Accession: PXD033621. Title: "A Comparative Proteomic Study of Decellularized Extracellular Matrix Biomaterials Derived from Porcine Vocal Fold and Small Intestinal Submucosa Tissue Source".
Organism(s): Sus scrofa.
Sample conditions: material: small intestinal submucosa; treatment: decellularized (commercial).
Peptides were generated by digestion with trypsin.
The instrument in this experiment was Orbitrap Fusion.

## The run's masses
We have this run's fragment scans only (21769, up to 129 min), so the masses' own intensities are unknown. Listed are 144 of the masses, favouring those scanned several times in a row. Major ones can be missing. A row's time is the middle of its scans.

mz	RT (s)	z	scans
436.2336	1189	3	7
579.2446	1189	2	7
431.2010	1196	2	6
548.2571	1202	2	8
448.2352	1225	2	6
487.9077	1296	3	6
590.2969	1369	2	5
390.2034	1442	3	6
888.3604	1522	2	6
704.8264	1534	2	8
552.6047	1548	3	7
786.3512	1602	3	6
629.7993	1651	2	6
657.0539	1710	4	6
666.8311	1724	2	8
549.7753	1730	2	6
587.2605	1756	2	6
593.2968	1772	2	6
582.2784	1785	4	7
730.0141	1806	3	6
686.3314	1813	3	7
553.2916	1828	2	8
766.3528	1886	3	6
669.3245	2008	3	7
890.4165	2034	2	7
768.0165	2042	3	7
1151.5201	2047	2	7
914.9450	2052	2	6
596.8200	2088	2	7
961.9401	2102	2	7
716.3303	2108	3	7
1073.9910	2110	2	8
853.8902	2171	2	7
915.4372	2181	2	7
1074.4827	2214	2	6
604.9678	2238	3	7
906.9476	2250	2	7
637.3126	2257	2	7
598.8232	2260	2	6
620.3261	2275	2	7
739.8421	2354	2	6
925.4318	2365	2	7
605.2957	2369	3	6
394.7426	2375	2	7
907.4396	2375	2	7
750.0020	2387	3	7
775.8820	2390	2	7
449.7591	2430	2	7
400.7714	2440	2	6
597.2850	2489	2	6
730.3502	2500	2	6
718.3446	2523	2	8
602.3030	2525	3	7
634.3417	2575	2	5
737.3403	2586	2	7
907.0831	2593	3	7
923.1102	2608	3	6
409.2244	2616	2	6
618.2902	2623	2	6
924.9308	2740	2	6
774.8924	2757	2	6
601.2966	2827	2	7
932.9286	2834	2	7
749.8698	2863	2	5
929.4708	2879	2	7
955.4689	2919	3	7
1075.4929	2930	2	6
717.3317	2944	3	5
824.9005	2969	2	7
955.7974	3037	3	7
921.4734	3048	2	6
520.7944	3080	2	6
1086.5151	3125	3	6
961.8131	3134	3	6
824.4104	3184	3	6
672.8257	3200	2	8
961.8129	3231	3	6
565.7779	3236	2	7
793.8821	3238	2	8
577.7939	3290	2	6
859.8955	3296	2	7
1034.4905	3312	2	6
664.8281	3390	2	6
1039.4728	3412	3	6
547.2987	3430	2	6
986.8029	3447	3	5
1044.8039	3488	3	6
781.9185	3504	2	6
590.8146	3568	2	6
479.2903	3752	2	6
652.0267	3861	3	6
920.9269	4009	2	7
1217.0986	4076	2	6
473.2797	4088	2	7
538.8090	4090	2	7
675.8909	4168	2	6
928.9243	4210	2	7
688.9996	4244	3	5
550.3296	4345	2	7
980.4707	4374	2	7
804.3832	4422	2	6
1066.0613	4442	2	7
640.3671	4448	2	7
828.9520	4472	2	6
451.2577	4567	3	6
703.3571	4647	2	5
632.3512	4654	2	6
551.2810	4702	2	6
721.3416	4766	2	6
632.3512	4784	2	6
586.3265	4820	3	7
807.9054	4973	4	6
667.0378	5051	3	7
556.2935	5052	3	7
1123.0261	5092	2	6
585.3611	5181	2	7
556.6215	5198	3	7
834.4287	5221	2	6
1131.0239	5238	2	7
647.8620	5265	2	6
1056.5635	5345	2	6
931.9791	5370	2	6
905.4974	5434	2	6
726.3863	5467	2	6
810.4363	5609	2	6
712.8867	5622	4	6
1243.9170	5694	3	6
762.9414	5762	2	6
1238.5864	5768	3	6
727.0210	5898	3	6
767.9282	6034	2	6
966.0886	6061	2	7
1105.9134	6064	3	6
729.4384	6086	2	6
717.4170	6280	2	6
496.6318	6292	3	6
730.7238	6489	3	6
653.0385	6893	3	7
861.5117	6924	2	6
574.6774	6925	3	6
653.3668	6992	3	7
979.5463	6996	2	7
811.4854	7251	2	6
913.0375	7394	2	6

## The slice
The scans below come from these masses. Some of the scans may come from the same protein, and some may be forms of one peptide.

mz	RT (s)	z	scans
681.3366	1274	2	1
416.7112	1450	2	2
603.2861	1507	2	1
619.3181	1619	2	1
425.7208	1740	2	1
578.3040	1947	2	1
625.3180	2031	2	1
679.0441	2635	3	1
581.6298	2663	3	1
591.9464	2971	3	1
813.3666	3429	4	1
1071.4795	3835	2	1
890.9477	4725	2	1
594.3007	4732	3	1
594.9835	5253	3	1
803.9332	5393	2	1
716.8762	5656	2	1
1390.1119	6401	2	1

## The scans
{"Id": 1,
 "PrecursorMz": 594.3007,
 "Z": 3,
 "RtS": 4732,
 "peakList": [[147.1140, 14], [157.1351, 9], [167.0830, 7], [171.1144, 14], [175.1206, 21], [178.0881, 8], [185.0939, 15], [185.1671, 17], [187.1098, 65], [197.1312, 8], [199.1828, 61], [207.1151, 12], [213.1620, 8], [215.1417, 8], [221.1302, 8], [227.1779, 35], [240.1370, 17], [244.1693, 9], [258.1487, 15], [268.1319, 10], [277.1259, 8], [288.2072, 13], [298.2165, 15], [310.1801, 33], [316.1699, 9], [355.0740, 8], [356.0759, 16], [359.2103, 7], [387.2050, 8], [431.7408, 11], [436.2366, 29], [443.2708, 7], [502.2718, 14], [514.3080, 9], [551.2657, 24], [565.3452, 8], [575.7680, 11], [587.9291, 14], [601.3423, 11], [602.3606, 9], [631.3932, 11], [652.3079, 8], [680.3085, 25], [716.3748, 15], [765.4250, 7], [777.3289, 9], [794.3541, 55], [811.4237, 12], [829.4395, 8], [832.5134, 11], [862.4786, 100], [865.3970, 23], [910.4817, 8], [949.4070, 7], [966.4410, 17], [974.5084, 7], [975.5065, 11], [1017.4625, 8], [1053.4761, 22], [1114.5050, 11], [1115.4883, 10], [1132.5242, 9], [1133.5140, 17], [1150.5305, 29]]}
Labelled peaks:
175.12 → y1+
199.18 → a2+
227.18 → b2+
240.14 → int(AVS-H2O)
258.15 → int(AVS)
298.22 → b3+
436.24 → y3+
551.27 → y4+
575.77 → y10++
631.39 → b6+
680.31 → y5+
777.33 → y6-NH3+
794.35 → y6+
865.40 → y7+
949.41 → y8-NH3+
966.44 → y8+
1053.48 → y9+
1132.52 → y10-H2O+
1150.53 → y10+
Match: IIAVSFPSTANEDNFR
Assignment confidence: 99%
Protein: Tensin 1 (A0A8D1EGZ7)

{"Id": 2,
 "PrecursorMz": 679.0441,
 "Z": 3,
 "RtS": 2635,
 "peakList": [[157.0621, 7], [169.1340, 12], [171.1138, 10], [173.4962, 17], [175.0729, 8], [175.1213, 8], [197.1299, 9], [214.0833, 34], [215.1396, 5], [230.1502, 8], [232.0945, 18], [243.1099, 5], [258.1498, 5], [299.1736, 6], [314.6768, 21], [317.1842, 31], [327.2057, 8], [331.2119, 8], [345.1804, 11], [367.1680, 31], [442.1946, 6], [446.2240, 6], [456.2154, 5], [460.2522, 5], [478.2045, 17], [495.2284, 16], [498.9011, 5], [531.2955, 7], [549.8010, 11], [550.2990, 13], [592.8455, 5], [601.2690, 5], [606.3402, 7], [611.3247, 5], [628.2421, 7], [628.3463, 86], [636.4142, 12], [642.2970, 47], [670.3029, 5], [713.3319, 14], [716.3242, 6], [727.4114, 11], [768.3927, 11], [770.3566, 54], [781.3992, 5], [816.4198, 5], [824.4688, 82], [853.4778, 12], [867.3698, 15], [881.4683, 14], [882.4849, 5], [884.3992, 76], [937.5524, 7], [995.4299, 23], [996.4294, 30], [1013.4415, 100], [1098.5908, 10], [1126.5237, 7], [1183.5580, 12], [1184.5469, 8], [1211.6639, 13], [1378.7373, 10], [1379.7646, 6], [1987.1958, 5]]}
Labelled peaks:
175.12 → y1+
314.68 → y6++
327.21 → int(TKP)
331.21 → y3+
442.19 → int(PAASD)
460.25 → y4+
531.30 → y5+
549.80 → b11++
550.30 → b11++ 13C
606.34 → b12++
611.32 → y6-NH3+
628.35 → y6+
727.41 → y7+
824.47 → y8+
881.47 → b18++
937.55 → y9+
1098.59 → b11+
1211.66 → b12+
1378.74 → y14+
Match: TTKPTKPAASDLPVPAEGVR
Assignment confidence: 99%
Protein: Caldesmon 1 (CALD1, A0A8D0S0Y4)

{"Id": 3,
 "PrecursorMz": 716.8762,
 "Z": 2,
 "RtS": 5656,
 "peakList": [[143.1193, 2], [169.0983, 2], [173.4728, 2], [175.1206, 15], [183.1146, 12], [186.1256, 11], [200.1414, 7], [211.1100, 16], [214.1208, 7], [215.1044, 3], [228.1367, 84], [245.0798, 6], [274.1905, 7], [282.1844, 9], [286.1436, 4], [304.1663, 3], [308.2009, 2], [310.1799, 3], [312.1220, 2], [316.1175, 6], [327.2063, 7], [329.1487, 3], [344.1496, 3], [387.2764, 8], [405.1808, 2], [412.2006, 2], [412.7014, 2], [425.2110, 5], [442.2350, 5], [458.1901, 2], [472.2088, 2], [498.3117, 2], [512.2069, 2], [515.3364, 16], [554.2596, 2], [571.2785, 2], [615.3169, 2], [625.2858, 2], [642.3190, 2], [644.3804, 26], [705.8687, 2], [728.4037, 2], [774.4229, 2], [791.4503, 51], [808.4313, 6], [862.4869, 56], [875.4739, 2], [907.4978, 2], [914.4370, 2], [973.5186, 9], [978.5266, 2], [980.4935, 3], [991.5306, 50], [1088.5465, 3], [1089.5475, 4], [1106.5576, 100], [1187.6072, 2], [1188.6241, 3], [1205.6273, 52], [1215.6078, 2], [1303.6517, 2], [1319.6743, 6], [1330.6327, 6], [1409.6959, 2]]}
Labelled peaks:
175.12 → y1+
186.13 → int(NV-CO)
200.14 → a2+
211.11 → b2-NH3+
214.12 → int(NV)
215.10 → int(VD)
228.14 → b2+
245.08 → int(DE)
274.19 → y2+
310.18 → b3-NH3+
316.12 → int(DEA)
327.21 → b3+
329.15 → int(NVD)
344.15 → int(VDE)
387.28 → y3+
405.18 → int(FEQ)
425.21 → b4-NH3+
442.24 → b4+
458.19 → int(NVDE)
498.31 → y4-NH3+
515.34 → y4+
571.28 → b5+
625.29 → b6-NH3+
642.32 → b6+
644.38 → y5+
774.42 → y6-NH3+
791.45 → y6+
862.49 → y7+
973.52 → y8-H2O+
991.53 → y8+
1088.55 → y9-H2O+
1089.55 → y9-H2O+ 13C
1106.56 → y9+
1205.63 → y10+
1319.67 → y11+
Match: LNVDEAFEQLVR
Assignment confidence: 99%
Protein: RAS related (RRAS, A0A8D0Q972)

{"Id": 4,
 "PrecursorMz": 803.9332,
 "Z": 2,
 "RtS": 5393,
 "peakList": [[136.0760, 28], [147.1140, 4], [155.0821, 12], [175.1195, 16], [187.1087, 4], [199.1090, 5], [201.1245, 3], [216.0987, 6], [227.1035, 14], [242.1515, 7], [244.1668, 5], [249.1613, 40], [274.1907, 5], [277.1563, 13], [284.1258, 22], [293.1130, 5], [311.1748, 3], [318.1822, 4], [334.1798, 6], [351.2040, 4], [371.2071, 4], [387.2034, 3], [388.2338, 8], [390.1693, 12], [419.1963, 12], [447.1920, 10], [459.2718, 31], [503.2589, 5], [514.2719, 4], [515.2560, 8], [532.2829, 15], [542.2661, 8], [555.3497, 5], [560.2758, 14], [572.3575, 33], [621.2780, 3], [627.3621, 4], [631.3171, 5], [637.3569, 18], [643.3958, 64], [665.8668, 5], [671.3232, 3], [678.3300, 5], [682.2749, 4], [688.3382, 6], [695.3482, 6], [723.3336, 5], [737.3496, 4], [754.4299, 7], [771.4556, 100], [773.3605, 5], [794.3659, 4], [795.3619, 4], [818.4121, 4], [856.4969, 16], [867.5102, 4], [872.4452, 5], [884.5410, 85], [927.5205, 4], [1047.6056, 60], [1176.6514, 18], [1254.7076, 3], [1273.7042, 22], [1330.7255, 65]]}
Labelled peaks:
136.08 → immonium Y
155.08 → int(GP)
175.12 → y1+
199.11 → int(PE-CO)
227.10 → int(PE)
242.15 → int(LQ)
249.16 → a2+
274.19 → y2+
277.16 → b2+
284.13 → int(GPE)
334.18 → b3+
371.21 → y3-NH3+
388.23 → y3+
390.17 → int(PEY)
447.19 → int(GPEY)
459.27 → y4+
503.26 → int(PEYL)
532.28 → a5+
542.27 → b5-H2O+
560.28 → b5+
572.36 → y5+
631.32 → int(PEYLQ)
637.36 → y11++
643.40 → y6+
665.87 → y12++
754.43 → y7-NH3+
771.46 → y7+
818.41 → b7-H2O+
867.51 → y8-NH3+
884.54 → y8+
1047.61 → y9+
1176.65 → y10+
1273.70 → y11+
1330.73 → y12+
Match: YLGPEYLQAIANVR
Assignment confidence: 99%
Protein: Inhibitor of carbonic anhydrase (INHCA, Q29545)

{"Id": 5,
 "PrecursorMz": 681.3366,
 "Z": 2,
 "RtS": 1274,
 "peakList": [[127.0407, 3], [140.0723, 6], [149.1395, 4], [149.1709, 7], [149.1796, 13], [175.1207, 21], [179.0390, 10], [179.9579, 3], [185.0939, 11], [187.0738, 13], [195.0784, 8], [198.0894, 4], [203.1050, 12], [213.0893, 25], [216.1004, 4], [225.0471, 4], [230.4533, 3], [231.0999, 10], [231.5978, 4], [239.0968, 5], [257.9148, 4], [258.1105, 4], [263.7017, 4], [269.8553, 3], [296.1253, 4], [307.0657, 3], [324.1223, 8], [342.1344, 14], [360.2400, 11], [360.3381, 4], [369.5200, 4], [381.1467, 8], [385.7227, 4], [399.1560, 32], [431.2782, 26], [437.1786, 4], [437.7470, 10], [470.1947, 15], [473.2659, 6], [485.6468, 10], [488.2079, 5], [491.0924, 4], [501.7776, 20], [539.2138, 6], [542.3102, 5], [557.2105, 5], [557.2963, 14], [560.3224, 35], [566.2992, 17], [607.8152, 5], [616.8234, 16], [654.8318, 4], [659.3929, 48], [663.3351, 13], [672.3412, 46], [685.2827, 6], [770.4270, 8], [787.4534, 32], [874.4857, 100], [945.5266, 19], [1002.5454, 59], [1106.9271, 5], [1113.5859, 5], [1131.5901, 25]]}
Labelled peaks:
175.12 → y1+
187.07 → int(EG)
198.09 → int(SQ-H2O)
203.11 → a2+
213.09 → b2-H2O+
216.10 → int(SQ)
231.10 → b2+
258.11 → int(EGA)
342.13 → b3-H2O+
360.24 → y3+
399.16 → b4-H2O+
431.28 → y4+
437.75 → y8++
470.19 → b5-H2O+
473.27 → y9++
488.21 → b5+
501.78 → y10++
542.31 → y5-H2O+
557.30 → y11-H2O++
560.32 → y5+
566.30 → y11++
607.82 → y12-H2O++
616.82 → y12++
659.39 → y6+
672.34 → precursor-H2O++
685.28 → b7-H2O+
770.43 → y7-NH3+
787.45 → y7+
874.49 → y8+
945.53 → y9+
1002.55 → y10+
1113.59 → y11-H2O+
1131.59 → y11+
Match: ETEGASQVEAGKR
Assignment confidence: 99%
Protein: Caldesmon 1 (CALD1, A0A8D0S0Y4)

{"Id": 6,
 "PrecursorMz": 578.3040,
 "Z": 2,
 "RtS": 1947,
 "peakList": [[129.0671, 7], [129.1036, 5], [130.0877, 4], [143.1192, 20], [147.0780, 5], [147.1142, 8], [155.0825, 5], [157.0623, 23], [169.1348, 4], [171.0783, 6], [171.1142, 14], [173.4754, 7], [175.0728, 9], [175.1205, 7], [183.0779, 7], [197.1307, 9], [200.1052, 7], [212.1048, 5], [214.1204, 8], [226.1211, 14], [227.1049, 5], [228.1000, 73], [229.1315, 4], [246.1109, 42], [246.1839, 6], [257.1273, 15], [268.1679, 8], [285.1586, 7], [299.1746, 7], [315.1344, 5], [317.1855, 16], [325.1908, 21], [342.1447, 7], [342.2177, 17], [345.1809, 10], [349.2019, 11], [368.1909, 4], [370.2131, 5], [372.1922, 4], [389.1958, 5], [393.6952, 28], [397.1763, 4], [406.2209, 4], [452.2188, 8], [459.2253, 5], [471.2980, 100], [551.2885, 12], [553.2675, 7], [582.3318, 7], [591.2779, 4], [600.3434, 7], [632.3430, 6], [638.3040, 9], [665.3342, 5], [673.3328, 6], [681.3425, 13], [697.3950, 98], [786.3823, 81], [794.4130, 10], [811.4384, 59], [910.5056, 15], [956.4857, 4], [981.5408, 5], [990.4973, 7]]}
Labelled peaks:
129.10 → y1-H2O+
130.09 → y1-NH3+
143.12 → int(AV-CO)
147.08 → a2+
147.11 → y1+
157.06 → b2-H2O+
171.11 → int(AV)
175.07 → b2+
212.10 → int(NP)
214.12 → int(VN)
226.12 → int(PQ)
227.10 → int(PE)
228.10 → b3-H2O+
246.11 → b3+
246.18 → y2+
285.16 → int(AVN)
317.19 → a4+
325.19 → int(PQV)
345.18 → b4+
349.20 → y6++
372.19 → int(SAVN)
406.22 → y7++
452.22 → int(PEPQ)
459.23 → b5+
471.30 → y4+
551.29 → int(PEPQV)
582.33 → y5-H2O+
600.34 → y5+
697.40 → y6+
794.41 → y7-NH3+
811.44 → y7+
910.51 → y8+
981.54 → y9+
Match: SSAVNPEPQVK
Assignment confidence: 99%
Protein: Heterochromatin protein 1-binding protein 3 (HP1BP3, A0A8D1JHF8)

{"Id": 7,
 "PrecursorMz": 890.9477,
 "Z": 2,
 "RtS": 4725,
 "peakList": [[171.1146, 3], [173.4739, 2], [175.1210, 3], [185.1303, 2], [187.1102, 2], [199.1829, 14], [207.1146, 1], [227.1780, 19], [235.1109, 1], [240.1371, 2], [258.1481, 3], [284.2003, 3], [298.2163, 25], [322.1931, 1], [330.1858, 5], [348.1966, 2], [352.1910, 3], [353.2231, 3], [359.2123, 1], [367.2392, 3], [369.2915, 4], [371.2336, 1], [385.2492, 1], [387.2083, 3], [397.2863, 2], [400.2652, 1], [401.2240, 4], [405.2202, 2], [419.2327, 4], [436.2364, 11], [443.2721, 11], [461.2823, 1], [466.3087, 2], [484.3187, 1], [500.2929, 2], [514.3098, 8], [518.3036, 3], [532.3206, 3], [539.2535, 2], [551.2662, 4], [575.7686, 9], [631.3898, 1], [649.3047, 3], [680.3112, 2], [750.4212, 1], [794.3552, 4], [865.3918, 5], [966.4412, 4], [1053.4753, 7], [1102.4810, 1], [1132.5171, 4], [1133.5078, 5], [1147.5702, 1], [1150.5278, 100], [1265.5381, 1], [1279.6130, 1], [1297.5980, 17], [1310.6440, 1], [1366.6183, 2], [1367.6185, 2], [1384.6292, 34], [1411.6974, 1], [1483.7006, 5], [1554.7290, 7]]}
Same neutral mass as scan 1, at another charge and at about the same time. Recurring here: scan 1's y4+, y5+, y6+, y7+, y8+, y9+, y10+ and y10++.
Labelled peaks:
171.11 → int(AV)
175.12 → y1+
185.13 → int(IA)
187.11 → int(VS)
199.18 → a2+
207.11 → int(SF-CO)
227.18 → b2+
235.11 → int(SF)
240.14 → int(AVS-H2O)
258.15 → int(AVS)
284.20 → int(IAV)
298.22 → b3+
322.19 → y2+
369.29 → a4+
371.23 → int(IAVS)
397.29 → b4+
405.22 → int(AVSF)
436.24 → y3+
466.31 → b5-H2O+
484.32 → b5+
551.27 → y4+
575.77 → y10++
631.39 → b6+
649.30 → y11++
680.31 → y5+
794.36 → y6+
865.39 → y7+
966.44 → y8+
1053.48 → y9+
1132.52 → y10-H2O+
1133.51 → y10-NH3+
1150.53 → y10+
1297.60 → y11+
1366.62 → y12-H2O+
1367.62 → y12-NH3+
1384.63 → y12+
1483.70 → y13+
1554.73 → y14+
Match: IIAVSFPSTANEDNFR
Assignment confidence: 99%
Protein: Tensin 1 (A0A8D1EGZ7)

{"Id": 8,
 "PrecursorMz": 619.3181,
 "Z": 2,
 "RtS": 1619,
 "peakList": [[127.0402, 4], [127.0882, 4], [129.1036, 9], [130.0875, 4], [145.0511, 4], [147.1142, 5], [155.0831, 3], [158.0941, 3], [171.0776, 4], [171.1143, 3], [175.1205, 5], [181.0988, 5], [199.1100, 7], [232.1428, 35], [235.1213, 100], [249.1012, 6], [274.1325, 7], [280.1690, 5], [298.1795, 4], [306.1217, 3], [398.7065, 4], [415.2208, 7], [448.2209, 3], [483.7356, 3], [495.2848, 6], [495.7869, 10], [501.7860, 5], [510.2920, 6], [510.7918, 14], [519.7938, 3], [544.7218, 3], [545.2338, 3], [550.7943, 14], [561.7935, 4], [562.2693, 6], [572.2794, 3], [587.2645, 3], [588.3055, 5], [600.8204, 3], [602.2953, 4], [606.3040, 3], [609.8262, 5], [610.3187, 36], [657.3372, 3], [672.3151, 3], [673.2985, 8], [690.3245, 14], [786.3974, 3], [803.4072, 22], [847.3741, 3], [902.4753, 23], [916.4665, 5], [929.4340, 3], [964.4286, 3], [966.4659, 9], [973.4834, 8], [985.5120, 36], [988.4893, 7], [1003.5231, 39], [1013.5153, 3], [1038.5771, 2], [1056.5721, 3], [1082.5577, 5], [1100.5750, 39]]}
Labelled peaks:
158.09 → y1-NH3+
171.11 → int(PT-CO)
175.12 → y1+
181.10 → int(PT-H2O)
199.11 → int(PT)
232.14 → y2+
235.12 → b2+
280.17 → int(PTV-H2O)
298.18 → int(PTV)
448.22 → y4+
545.23 → y5-NH3+
550.79 → y10++
562.27 → y5+
610.32 → precursor-H2O++
672.32 → y6-H2O+
673.30 → y6-NH3+
690.32 → y6+
803.41 → y7+
902.48 → y8+
985.51 → y9-H2O+
988.49 → b9-H2O+
1003.52 → y9+
1082.56 → y10-H2O+
1100.58 → y10+
Match: HPTVLQNTDGR
Assignment confidence: 99%
Protein: Inhibitor of carbonic anhydrase (INHCA, Q29545)

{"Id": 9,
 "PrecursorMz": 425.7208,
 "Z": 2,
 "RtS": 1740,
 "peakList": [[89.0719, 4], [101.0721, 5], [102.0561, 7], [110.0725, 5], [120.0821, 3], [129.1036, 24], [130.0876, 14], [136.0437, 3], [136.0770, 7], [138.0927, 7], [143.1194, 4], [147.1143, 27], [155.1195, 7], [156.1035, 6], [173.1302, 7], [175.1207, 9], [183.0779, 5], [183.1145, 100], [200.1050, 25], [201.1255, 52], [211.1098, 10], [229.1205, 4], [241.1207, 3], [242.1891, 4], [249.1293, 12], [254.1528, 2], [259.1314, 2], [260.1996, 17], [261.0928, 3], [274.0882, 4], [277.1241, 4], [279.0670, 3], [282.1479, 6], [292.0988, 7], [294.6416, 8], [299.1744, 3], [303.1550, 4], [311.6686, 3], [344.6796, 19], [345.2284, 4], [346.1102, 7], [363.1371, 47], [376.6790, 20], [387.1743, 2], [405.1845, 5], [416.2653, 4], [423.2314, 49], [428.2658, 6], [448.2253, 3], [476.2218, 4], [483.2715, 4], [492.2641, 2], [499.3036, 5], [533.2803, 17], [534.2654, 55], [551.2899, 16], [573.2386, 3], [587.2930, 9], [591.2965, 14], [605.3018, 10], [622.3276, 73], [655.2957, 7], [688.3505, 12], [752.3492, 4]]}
Labelled peaks:
101.07 → immonium Q
102.06 → a1+
129.10 → y1-H2O+
130.09 → y1-NH3+
147.11 → y1+
200.11 → int(AQ)
201.13 → a2+
211.11 → b2-H2O+
229.12 → b2+
242.19 → y2-H2O+
249.13 → int(M[Dioxidation]L-CO)
260.20 → y2+
277.12 → int(M[Dioxidation]L)
282.15 → b3-H2O+
292.10 → int(QM[Dioxidation])
299.17 → int(VAQ)
303.16 → y5-NH3++
311.67 → y5++
363.14 → int(AQM[Dioxidation])
405.18 → int(QM[Dioxidation]L)
423.23 → y3+
476.22 → int(AQM[Dioxidation]L)
533.28 → y4-H2O+
534.27 → y4-NH3+
551.29 → y4+
573.24 → b5-H2O+
605.30 → y5-NH3+
622.33 → y5+
Match: EVAQM[Dioxidation]LK
Assignment confidence: 90%
Protein: Tensin 1 (A0A8D1EGZ7)

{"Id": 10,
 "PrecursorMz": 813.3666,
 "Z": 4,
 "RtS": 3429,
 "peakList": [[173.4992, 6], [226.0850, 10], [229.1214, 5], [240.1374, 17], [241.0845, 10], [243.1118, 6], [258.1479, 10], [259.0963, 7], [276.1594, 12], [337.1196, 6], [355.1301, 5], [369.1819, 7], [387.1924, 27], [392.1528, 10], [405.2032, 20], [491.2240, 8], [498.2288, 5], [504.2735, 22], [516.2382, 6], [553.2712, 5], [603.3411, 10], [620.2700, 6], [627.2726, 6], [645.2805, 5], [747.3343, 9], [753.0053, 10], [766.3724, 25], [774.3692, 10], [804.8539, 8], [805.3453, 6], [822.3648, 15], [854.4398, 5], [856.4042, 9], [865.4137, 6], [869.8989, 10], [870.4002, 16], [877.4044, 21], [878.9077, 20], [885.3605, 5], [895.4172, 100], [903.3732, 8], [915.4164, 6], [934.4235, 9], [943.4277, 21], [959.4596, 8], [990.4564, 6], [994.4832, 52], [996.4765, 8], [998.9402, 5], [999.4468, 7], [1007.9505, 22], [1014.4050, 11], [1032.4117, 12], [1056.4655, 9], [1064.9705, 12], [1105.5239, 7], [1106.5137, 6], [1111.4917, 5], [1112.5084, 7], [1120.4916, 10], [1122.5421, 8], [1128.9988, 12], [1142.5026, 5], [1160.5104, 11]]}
Labelled peaks:
229.12 → int(VE)
240.14 → b2-H2O+
241.08 → int(EE-H2O)
243.11 → int(NQ)
258.15 → b2+
259.10 → int(EE)
276.16 → y2+
369.18 → b3-H2O+
387.19 → b3+
392.15 → int(VEM[Dioxidation])
405.20 → y3+
491.22 → int(VEM[Dioxidation]V)
498.23 → b4-H2O+
504.27 → y4+
516.24 → b4+
603.34 → y5+
627.27 → b5-H2O+
645.28 → b5+
753.01 → b19+++
766.37 → y6+
822.36 → b14++
869.90 → b15-H2O++
870.40 → b15-NH3++
877.40 → y7-H2O+
878.91 → b15++
885.36 → b7-H2O+
895.42 → y7+
903.37 → b7+
934.42 → b16-H2O++
943.43 → b16++
994.48 → y8+
998.94 → b17-H2O++
999.45 → b17-NH3++
1007.95 → b17++
1014.41 → b8-H2O+
1032.41 → b8+
1056.47 → b18-NH3++
1064.97 → b18++
1105.52 → y9-NH3+
1120.49 → b19-NH3++
1122.54 → y9+
1129.00 → b19++
1142.50 → b9-H2O+
1160.51 → b9+
Match: EKEEEEEEKPNQGSIEENQVEM[Dioxidation]VVEEK
Assignment confidence: 90%
Protein: Caldesmon 1 (CALD1, A0A8D0S0Y4)

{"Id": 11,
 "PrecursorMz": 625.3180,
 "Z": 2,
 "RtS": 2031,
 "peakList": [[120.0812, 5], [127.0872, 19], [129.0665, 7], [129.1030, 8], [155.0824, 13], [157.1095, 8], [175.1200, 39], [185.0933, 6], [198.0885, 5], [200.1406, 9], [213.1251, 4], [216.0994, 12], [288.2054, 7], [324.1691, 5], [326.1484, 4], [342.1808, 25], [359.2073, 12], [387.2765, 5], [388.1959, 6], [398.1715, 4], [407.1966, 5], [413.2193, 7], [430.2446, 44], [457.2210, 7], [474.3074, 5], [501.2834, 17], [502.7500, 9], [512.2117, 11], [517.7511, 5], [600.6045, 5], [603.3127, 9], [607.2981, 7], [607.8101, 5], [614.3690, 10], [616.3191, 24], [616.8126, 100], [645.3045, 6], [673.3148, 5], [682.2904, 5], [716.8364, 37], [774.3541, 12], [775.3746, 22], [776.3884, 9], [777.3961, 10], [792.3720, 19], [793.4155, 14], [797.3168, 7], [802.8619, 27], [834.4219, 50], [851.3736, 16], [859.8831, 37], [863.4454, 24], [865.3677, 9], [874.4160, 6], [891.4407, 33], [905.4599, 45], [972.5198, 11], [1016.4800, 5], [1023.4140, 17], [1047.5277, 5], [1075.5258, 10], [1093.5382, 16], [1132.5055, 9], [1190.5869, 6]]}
Labelled peaks:
120.08 → immonium F
157.11 → y1-H2O+
175.12 → y1+
342.18 → y3-NH3+
359.21 → y3+
457.22 → b4+
616.32 → precursor-H2O++
616.81 → precursor-NH3++
645.30 → b6+
774.35 → b7-H2O+
792.37 → b7+
863.45 → a8+
874.42 → b8-NH3+
891.44 → b8+
1047.53 → a10+
1075.53 → b10+
1093.54 → y10+
Match: RGNETSFVPSR
Assignment confidence: 99%
Protein: Myosin-11 (A0A480PTG0)

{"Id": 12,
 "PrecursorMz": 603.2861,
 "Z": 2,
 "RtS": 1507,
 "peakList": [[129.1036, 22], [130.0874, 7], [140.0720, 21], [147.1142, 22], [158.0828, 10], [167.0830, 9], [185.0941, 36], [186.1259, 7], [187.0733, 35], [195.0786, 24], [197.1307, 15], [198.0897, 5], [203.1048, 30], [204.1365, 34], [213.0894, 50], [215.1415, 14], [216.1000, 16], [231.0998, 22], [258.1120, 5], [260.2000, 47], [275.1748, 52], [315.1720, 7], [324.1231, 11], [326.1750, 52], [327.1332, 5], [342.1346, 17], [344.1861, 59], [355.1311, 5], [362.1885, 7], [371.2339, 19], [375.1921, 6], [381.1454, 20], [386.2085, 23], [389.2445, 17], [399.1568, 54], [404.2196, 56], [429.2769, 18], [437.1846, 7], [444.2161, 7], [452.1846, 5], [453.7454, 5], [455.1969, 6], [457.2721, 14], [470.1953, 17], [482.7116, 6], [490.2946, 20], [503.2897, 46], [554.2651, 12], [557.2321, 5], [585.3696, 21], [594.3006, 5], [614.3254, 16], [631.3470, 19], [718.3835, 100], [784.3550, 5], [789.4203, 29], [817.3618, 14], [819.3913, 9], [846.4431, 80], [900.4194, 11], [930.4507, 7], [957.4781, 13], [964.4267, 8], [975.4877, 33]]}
Relative to scan 5, the neutral mass is about 156.10 Da lighter. The peaks in common include that scan's b2+. Shifted by that mass: scan 5's y3+ to 204.14 (y2+ here), y4+ to 275.17 (y3+ here), y5+ to 404.22 (y4+ here), y6+ to 503.29 (y5+ here), y7+ to 631.35 (y6+ here).
Labelled peaks:
129.10 → y1-H2O+
130.09 → y1-NH3+
147.11 → y1+
186.13 → y2-H2O+
187.07 → int(EG)
198.09 → int(SQ-H2O)
203.10 → a2+
204.14 → y2+
213.09 → b2-H2O+
216.10 → int(SQ)
231.10 → b2+
258.11 → int(EGA)
275.17 → y3+
315.17 → int(SQV)
342.13 → b3-H2O+
386.21 → y4-H2O+
399.16 → b4-H2O+
404.22 → y4+
444.22 → int(SQVE)
470.20 → b5-H2O+
503.29 → y5+
557.23 → b6-H2O+
614.33 → y6-NH3+
631.35 → y6+
718.38 → y7+
784.36 → b8-H2O+
789.42 → y8+
846.44 → y9+
957.48 → y10-H2O+
975.49 → y10+
Match: ETEGASQVEAGK
Assignment confidence: 99%
Protein: Caldesmon 1 (CALD1, A0A8D0S0Y4)

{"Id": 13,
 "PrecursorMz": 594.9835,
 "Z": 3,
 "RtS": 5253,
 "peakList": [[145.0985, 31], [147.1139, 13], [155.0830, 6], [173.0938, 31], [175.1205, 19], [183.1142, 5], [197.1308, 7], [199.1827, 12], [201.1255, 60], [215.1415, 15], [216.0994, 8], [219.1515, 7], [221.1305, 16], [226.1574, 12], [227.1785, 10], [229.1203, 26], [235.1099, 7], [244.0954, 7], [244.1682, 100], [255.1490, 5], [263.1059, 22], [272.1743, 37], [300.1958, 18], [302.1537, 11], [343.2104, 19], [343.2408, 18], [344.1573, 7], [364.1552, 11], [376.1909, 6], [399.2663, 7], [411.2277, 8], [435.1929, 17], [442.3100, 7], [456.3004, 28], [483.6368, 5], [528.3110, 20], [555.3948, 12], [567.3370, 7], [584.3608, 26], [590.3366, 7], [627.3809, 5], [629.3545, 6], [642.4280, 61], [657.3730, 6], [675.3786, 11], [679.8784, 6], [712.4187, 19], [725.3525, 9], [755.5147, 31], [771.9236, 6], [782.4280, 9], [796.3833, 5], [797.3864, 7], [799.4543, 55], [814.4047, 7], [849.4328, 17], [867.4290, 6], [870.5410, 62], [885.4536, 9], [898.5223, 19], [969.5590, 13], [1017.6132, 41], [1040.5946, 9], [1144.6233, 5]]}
Labelled peaks:
175.12 → y1+
201.13 → a2+
229.12 → b2+
255.15 → y2-NH3+
272.17 → y2+
343.21 → y3+
456.30 → y4+
567.34 → y5-NH3+
584.36 → y5+
712.42 → y6+
725.35 → b7-H2O+
782.43 → y7-NH3+
796.38 → b8-H2O+
797.39 → b8-NH3+
799.45 → y7+
814.40 → b8+
867.43 → b9-H2O+
885.45 → b9+
898.52 → y8+
969.56 → y9+
1040.59 → y10+
Match: DLDQASLAAVSQQLAPR
Assignment confidence: 99%
Protein: Talin 1 (TLN1, A0A8D0MJU2)
Probably mixed in: ATFDISLVVPK/2 at m/z 595.35, with y1+ 147.11, b2+ 173.09, y2+ 244.17, y3+ 343.24, b4+ 435.19, y4+ 442.31, y5+ 555.39, y6+ 642.43, y7+ 755.51, y8+ 870.54, y9+ 1017.61

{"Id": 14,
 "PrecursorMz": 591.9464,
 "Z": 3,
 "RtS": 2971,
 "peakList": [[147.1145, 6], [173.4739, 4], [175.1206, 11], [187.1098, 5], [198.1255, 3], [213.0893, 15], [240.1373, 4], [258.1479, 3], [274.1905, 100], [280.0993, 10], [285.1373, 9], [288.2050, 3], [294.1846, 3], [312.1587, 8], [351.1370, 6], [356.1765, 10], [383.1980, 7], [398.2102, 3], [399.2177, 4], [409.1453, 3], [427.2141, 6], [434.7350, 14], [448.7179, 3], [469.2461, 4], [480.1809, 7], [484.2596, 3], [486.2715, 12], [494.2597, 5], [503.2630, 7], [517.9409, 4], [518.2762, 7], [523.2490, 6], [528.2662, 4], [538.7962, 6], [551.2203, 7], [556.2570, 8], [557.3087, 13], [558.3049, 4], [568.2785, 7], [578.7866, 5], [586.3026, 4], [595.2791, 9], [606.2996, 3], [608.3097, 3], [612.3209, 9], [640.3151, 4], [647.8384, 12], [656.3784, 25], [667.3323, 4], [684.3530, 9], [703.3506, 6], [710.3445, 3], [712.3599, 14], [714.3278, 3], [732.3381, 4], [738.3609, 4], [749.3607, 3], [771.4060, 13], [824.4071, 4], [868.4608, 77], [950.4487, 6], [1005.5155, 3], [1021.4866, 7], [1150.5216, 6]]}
Labelled peaks:
175.12 → y1+
213.09 → int(PD)
240.14 → int(KE-H2O)
258.15 → int(KE)
274.19 → y2+
280.10 → int(C[Trioxidation]K)
285.14 → int(FH)
312.16 → int(PDV)
351.14 → b3+
356.18 → int(AFH)
383.20 → int(PDVA)
409.15 → int(C[Trioxidation]KE)
427.21 → int(AAFH)
434.74 → y8++
469.25 → y4-NH3+
480.18 → b4+
486.27 → y4+
494.26 → y9-H2O++
503.26 → y9++
517.94 → y14+++
518.28 → y14+++ 13C
551.22 → b5+
557.31 → y5+
595.28 → int(PDVAPD)
612.32 → y11++
647.84 → y12++
656.38 → y6+
703.35 → y13-H2O++
712.36 → y13++
771.41 → y7+
868.46 → y8+
1005.52 → y9+
Match: AC[Trioxidation]KEAAFHPDVAPDVR
Assignment confidence: 80%
Protein: Talin 1 (TLN1, A0A8D0MJU2), if the peptide is right

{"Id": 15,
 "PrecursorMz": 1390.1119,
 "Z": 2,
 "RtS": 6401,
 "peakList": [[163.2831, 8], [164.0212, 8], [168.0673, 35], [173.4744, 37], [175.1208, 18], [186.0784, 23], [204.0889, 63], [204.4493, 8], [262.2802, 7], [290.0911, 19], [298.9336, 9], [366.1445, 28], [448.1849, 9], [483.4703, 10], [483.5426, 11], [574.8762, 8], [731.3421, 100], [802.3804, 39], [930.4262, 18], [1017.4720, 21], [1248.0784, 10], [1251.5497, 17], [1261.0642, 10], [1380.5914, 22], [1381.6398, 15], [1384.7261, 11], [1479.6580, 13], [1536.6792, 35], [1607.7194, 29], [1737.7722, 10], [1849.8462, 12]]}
Labelled peaks:
175.12 → y1+
448.18 → b4+
731.34 → y6+
802.38 → y7+
1017.47 → y9+
1251.55 → y11+
1380.59 → y12+
1479.66 → y13+
1536.68 → y14+
1607.72 → y15+
1849.85 → y17+
Match: FGQDFSTFLEAGVEM[Dioxidation]ASQAPSQEDR
Assignment confidence: 85%
Protein: Talin 1 (TLN1, A0A8D0MJU2)

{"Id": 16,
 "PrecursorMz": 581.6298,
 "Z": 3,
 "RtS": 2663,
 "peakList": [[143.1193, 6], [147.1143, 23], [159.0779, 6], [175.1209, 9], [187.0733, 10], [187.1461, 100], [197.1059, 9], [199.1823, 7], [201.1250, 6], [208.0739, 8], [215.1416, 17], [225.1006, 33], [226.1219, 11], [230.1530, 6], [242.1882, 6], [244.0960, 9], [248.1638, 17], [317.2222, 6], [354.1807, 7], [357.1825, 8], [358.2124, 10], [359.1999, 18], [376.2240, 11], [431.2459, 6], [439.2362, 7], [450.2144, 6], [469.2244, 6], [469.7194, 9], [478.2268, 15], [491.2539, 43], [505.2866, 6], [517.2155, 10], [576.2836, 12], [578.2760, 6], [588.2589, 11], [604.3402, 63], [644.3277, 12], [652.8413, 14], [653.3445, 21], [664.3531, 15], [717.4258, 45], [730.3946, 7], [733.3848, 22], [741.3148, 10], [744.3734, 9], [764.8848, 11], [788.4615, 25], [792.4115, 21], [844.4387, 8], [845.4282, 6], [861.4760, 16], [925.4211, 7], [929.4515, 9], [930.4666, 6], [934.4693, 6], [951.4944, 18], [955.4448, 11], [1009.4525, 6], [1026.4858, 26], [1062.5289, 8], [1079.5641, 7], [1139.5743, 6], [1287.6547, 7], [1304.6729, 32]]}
Labelled peaks:
147.11 → y1+
187.15 → a2+
197.11 → int(SH-CO)
201.13 → int(LS)
215.14 → b2+
225.10 → int(SH)
226.12 → int(PQ)
230.15 → y2-H2O+
244.10 → int(DQ)
248.16 → y2+
354.18 → int(PQQ)
357.18 → int(LDQ)
358.21 → y3-H2O+
359.20 → y3-NH3+
376.22 → y3+
439.24 → b4+
450.21 → int(SHPQ)
469.22 → b8-H2O++
478.23 → b8++
491.25 → y4+
517.22 → int(PQQM[Dioxidation])
604.34 → y5+
644.33 → y11-NH3++
652.84 → y11++
653.34 → y11++ 13C
664.35 → b6+
717.43 → y6+
764.88 → y13++
788.46 → y7+
792.41 → b7+
934.47 → y8-NH3+
951.49 → y8+
955.44 → b8+
1009.45 → b9-NH3+
1026.49 → b9+
1062.53 → y9-NH3+
1079.56 → y9+
1139.57 → b10+
1287.65 → y11-NH3+
1304.67 → y11+
Match: TLSHPQQM[Dioxidation]ALLDQTK
Assignment confidence: 90%
Protein: Talin 1 (TLN1, A0A8D0MJU2)

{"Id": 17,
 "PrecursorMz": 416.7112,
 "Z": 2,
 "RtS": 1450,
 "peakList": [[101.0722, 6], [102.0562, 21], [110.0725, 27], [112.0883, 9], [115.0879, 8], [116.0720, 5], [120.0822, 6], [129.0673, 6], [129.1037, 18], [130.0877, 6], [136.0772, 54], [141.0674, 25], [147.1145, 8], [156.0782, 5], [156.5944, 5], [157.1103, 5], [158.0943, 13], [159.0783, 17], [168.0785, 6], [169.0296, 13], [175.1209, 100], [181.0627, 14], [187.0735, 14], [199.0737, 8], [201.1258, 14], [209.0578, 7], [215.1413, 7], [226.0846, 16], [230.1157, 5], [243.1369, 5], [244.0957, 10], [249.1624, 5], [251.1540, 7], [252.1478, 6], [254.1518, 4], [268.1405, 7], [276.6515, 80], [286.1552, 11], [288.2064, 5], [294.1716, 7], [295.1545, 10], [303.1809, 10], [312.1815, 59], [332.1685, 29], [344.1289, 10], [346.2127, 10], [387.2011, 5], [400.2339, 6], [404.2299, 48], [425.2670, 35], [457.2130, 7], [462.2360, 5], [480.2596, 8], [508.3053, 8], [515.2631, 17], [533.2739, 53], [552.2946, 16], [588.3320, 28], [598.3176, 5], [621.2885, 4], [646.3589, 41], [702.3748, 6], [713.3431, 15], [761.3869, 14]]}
Labelled peaks:
101.07 → immonium Q
102.06 → immonium E
112.09 → immonium R-NH3
157.11 → y1-H2O+
158.09 → y1-NH3+
159.08 → a2+
175.12 → y1+
187.07 → b2+
286.16 → y2-NH3+
303.18 → y2+
387.20 → y3-NH3+
404.23 → y3+
515.26 → y4-H2O+
533.27 → y4+
646.36 → y5+
761.39 → y6+
Match: ADLETQR
Assignment confidence: 99%
Protein: RAS related (RRAS, A0A8D0Q972)

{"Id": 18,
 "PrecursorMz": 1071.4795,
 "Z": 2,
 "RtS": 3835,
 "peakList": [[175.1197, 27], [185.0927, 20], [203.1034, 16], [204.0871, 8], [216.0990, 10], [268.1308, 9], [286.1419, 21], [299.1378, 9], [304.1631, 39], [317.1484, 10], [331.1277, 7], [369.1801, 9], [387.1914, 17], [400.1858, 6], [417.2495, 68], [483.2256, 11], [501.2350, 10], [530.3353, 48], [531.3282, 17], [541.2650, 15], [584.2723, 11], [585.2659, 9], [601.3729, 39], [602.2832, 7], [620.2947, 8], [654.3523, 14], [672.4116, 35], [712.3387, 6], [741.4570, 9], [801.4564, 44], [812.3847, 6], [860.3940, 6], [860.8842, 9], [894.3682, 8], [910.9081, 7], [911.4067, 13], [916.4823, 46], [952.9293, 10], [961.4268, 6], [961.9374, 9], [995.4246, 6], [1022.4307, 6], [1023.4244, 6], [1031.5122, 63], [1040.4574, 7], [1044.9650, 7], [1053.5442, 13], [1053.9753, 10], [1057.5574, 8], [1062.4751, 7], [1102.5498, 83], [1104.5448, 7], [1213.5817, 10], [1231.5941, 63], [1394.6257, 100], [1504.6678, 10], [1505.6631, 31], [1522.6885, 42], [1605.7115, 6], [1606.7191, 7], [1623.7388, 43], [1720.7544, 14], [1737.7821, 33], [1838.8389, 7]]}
Labelled peaks:
175.12 → y1+
185.09 → b2-H2O+
203.10 → b2+
216.10 → int(TN)
286.14 → b3-H2O+
299.14 → int(TTN-H2O)
304.16 → y2+
317.15 → int(TTN)
387.19 → b4-H2O+
417.25 → y3+
501.24 → b5-H2O+
530.34 → y4+
601.37 → y5+
602.28 → b6-H2O+
620.29 → b6+
672.41 → y6+
801.46 → y7+
860.39 → y15-H2O++
860.88 → y15-NH3++
894.37 → b8-NH3+
910.91 → y16-H2O++
911.41 → y16-NH3++
916.48 → y8+
961.94 → y17-NH3++
1031.51 → y9+
1102.55 → y10+
1213.58 → y11-H2O+
1231.59 → y11+
1394.63 → y12+
1504.67 → y13-H2O+
1505.66 → y13-NH3+
1522.69 → y13+
1605.71 → y14-H2O+
1606.72 → y14-NH3+
1623.74 → y14+
1720.75 → y15-NH3+
1737.78 → y15+
1838.84 → y16+
Match: TTTTNTQM[Dioxidation]EADDEAALLER
Assignment confidence: 90%
Protein: Caldesmon 1 (CALD1, A0A8D0S0Y4)

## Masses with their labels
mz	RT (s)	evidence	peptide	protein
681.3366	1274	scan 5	ETEGASQVEAGKR	CALD1
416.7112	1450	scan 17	ADLETQR	RRAS
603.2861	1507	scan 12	ETEGASQVEAGK	CALD1
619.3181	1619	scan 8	HPTVLQNTDGR	INHCA
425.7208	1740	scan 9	EVAQM[Dioxidation]LK	Tensin 1 (A0A8D1EGZ7)
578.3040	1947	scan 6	SSAVNPEPQVK	HP1BP3
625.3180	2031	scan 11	RGNETSFVPSR	Myosin-11 (A0A480PTG0)
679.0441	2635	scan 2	TTKPTKPAASDLPVPAEGVR	CALD1
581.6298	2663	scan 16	TLSHPQQM[Dioxidation]ALLDQTK	TLN1
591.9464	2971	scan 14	AC[Trioxidation]KEAAFHPDVAPDVR (uncertain)	TLN1, if the peptide is right
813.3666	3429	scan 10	EKEEEEEEKPNQGSIEENQVEM[Dioxidation]VVEEK	CALD1
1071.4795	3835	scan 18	TTTTNTQM[Dioxidation]EADDEAALLER	CALD1
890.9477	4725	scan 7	IIAVSFPSTANEDNFR	Tensin 1 (A0A8D1EGZ7)
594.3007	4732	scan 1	IIAVSFPSTANEDNFR	Tensin 1 (A0A8D1EGZ7)
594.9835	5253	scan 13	DLDQASLAAVSQQLAPR	TLN1
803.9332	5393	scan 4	YLGPEYLQAIANVR	INHCA
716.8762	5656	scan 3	LNVDEAFEQLVR	RRAS
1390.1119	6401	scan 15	FGQDFSTFLEAGVEM[Dioxidation]ASQAPSQEDR	TLN1

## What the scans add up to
- Scans 1, 7 and 9: 2 peptides of Tensin 1 (A0A8D1EGZ7). These scans cover residues 254-269 and 274-280 of its 1994 residues.
- Scans 2, 5, 10, 12 and 18: 5 peptides of Caldesmon 1 (CALD1, A0A8D0S0Y4). These scans cover residues 151-169, 259-285, 602-614 and 769-788 of its 871 residues.
- Scans 3 and 17: 2 peptides of RAS related (RRAS, A0A8D0Q972). These scans cover residues 144-150 and 177-188 of its 218 residues.
- Scans 4 and 8: 2 peptides of Inhibitor of carbonic anhydrase (INHCA, Q29545). These scans cover residues 561-571 and 675-688 of its 704 residues.
- Scans 13, 15 and 16: 3 peptides of Talin 1 (TLN1, A0A8D0MJU2). These scans cover residues 1341-1365, 1741-1757 and 1819-1833 of its 2608 residues. Scan 14 may belong here too.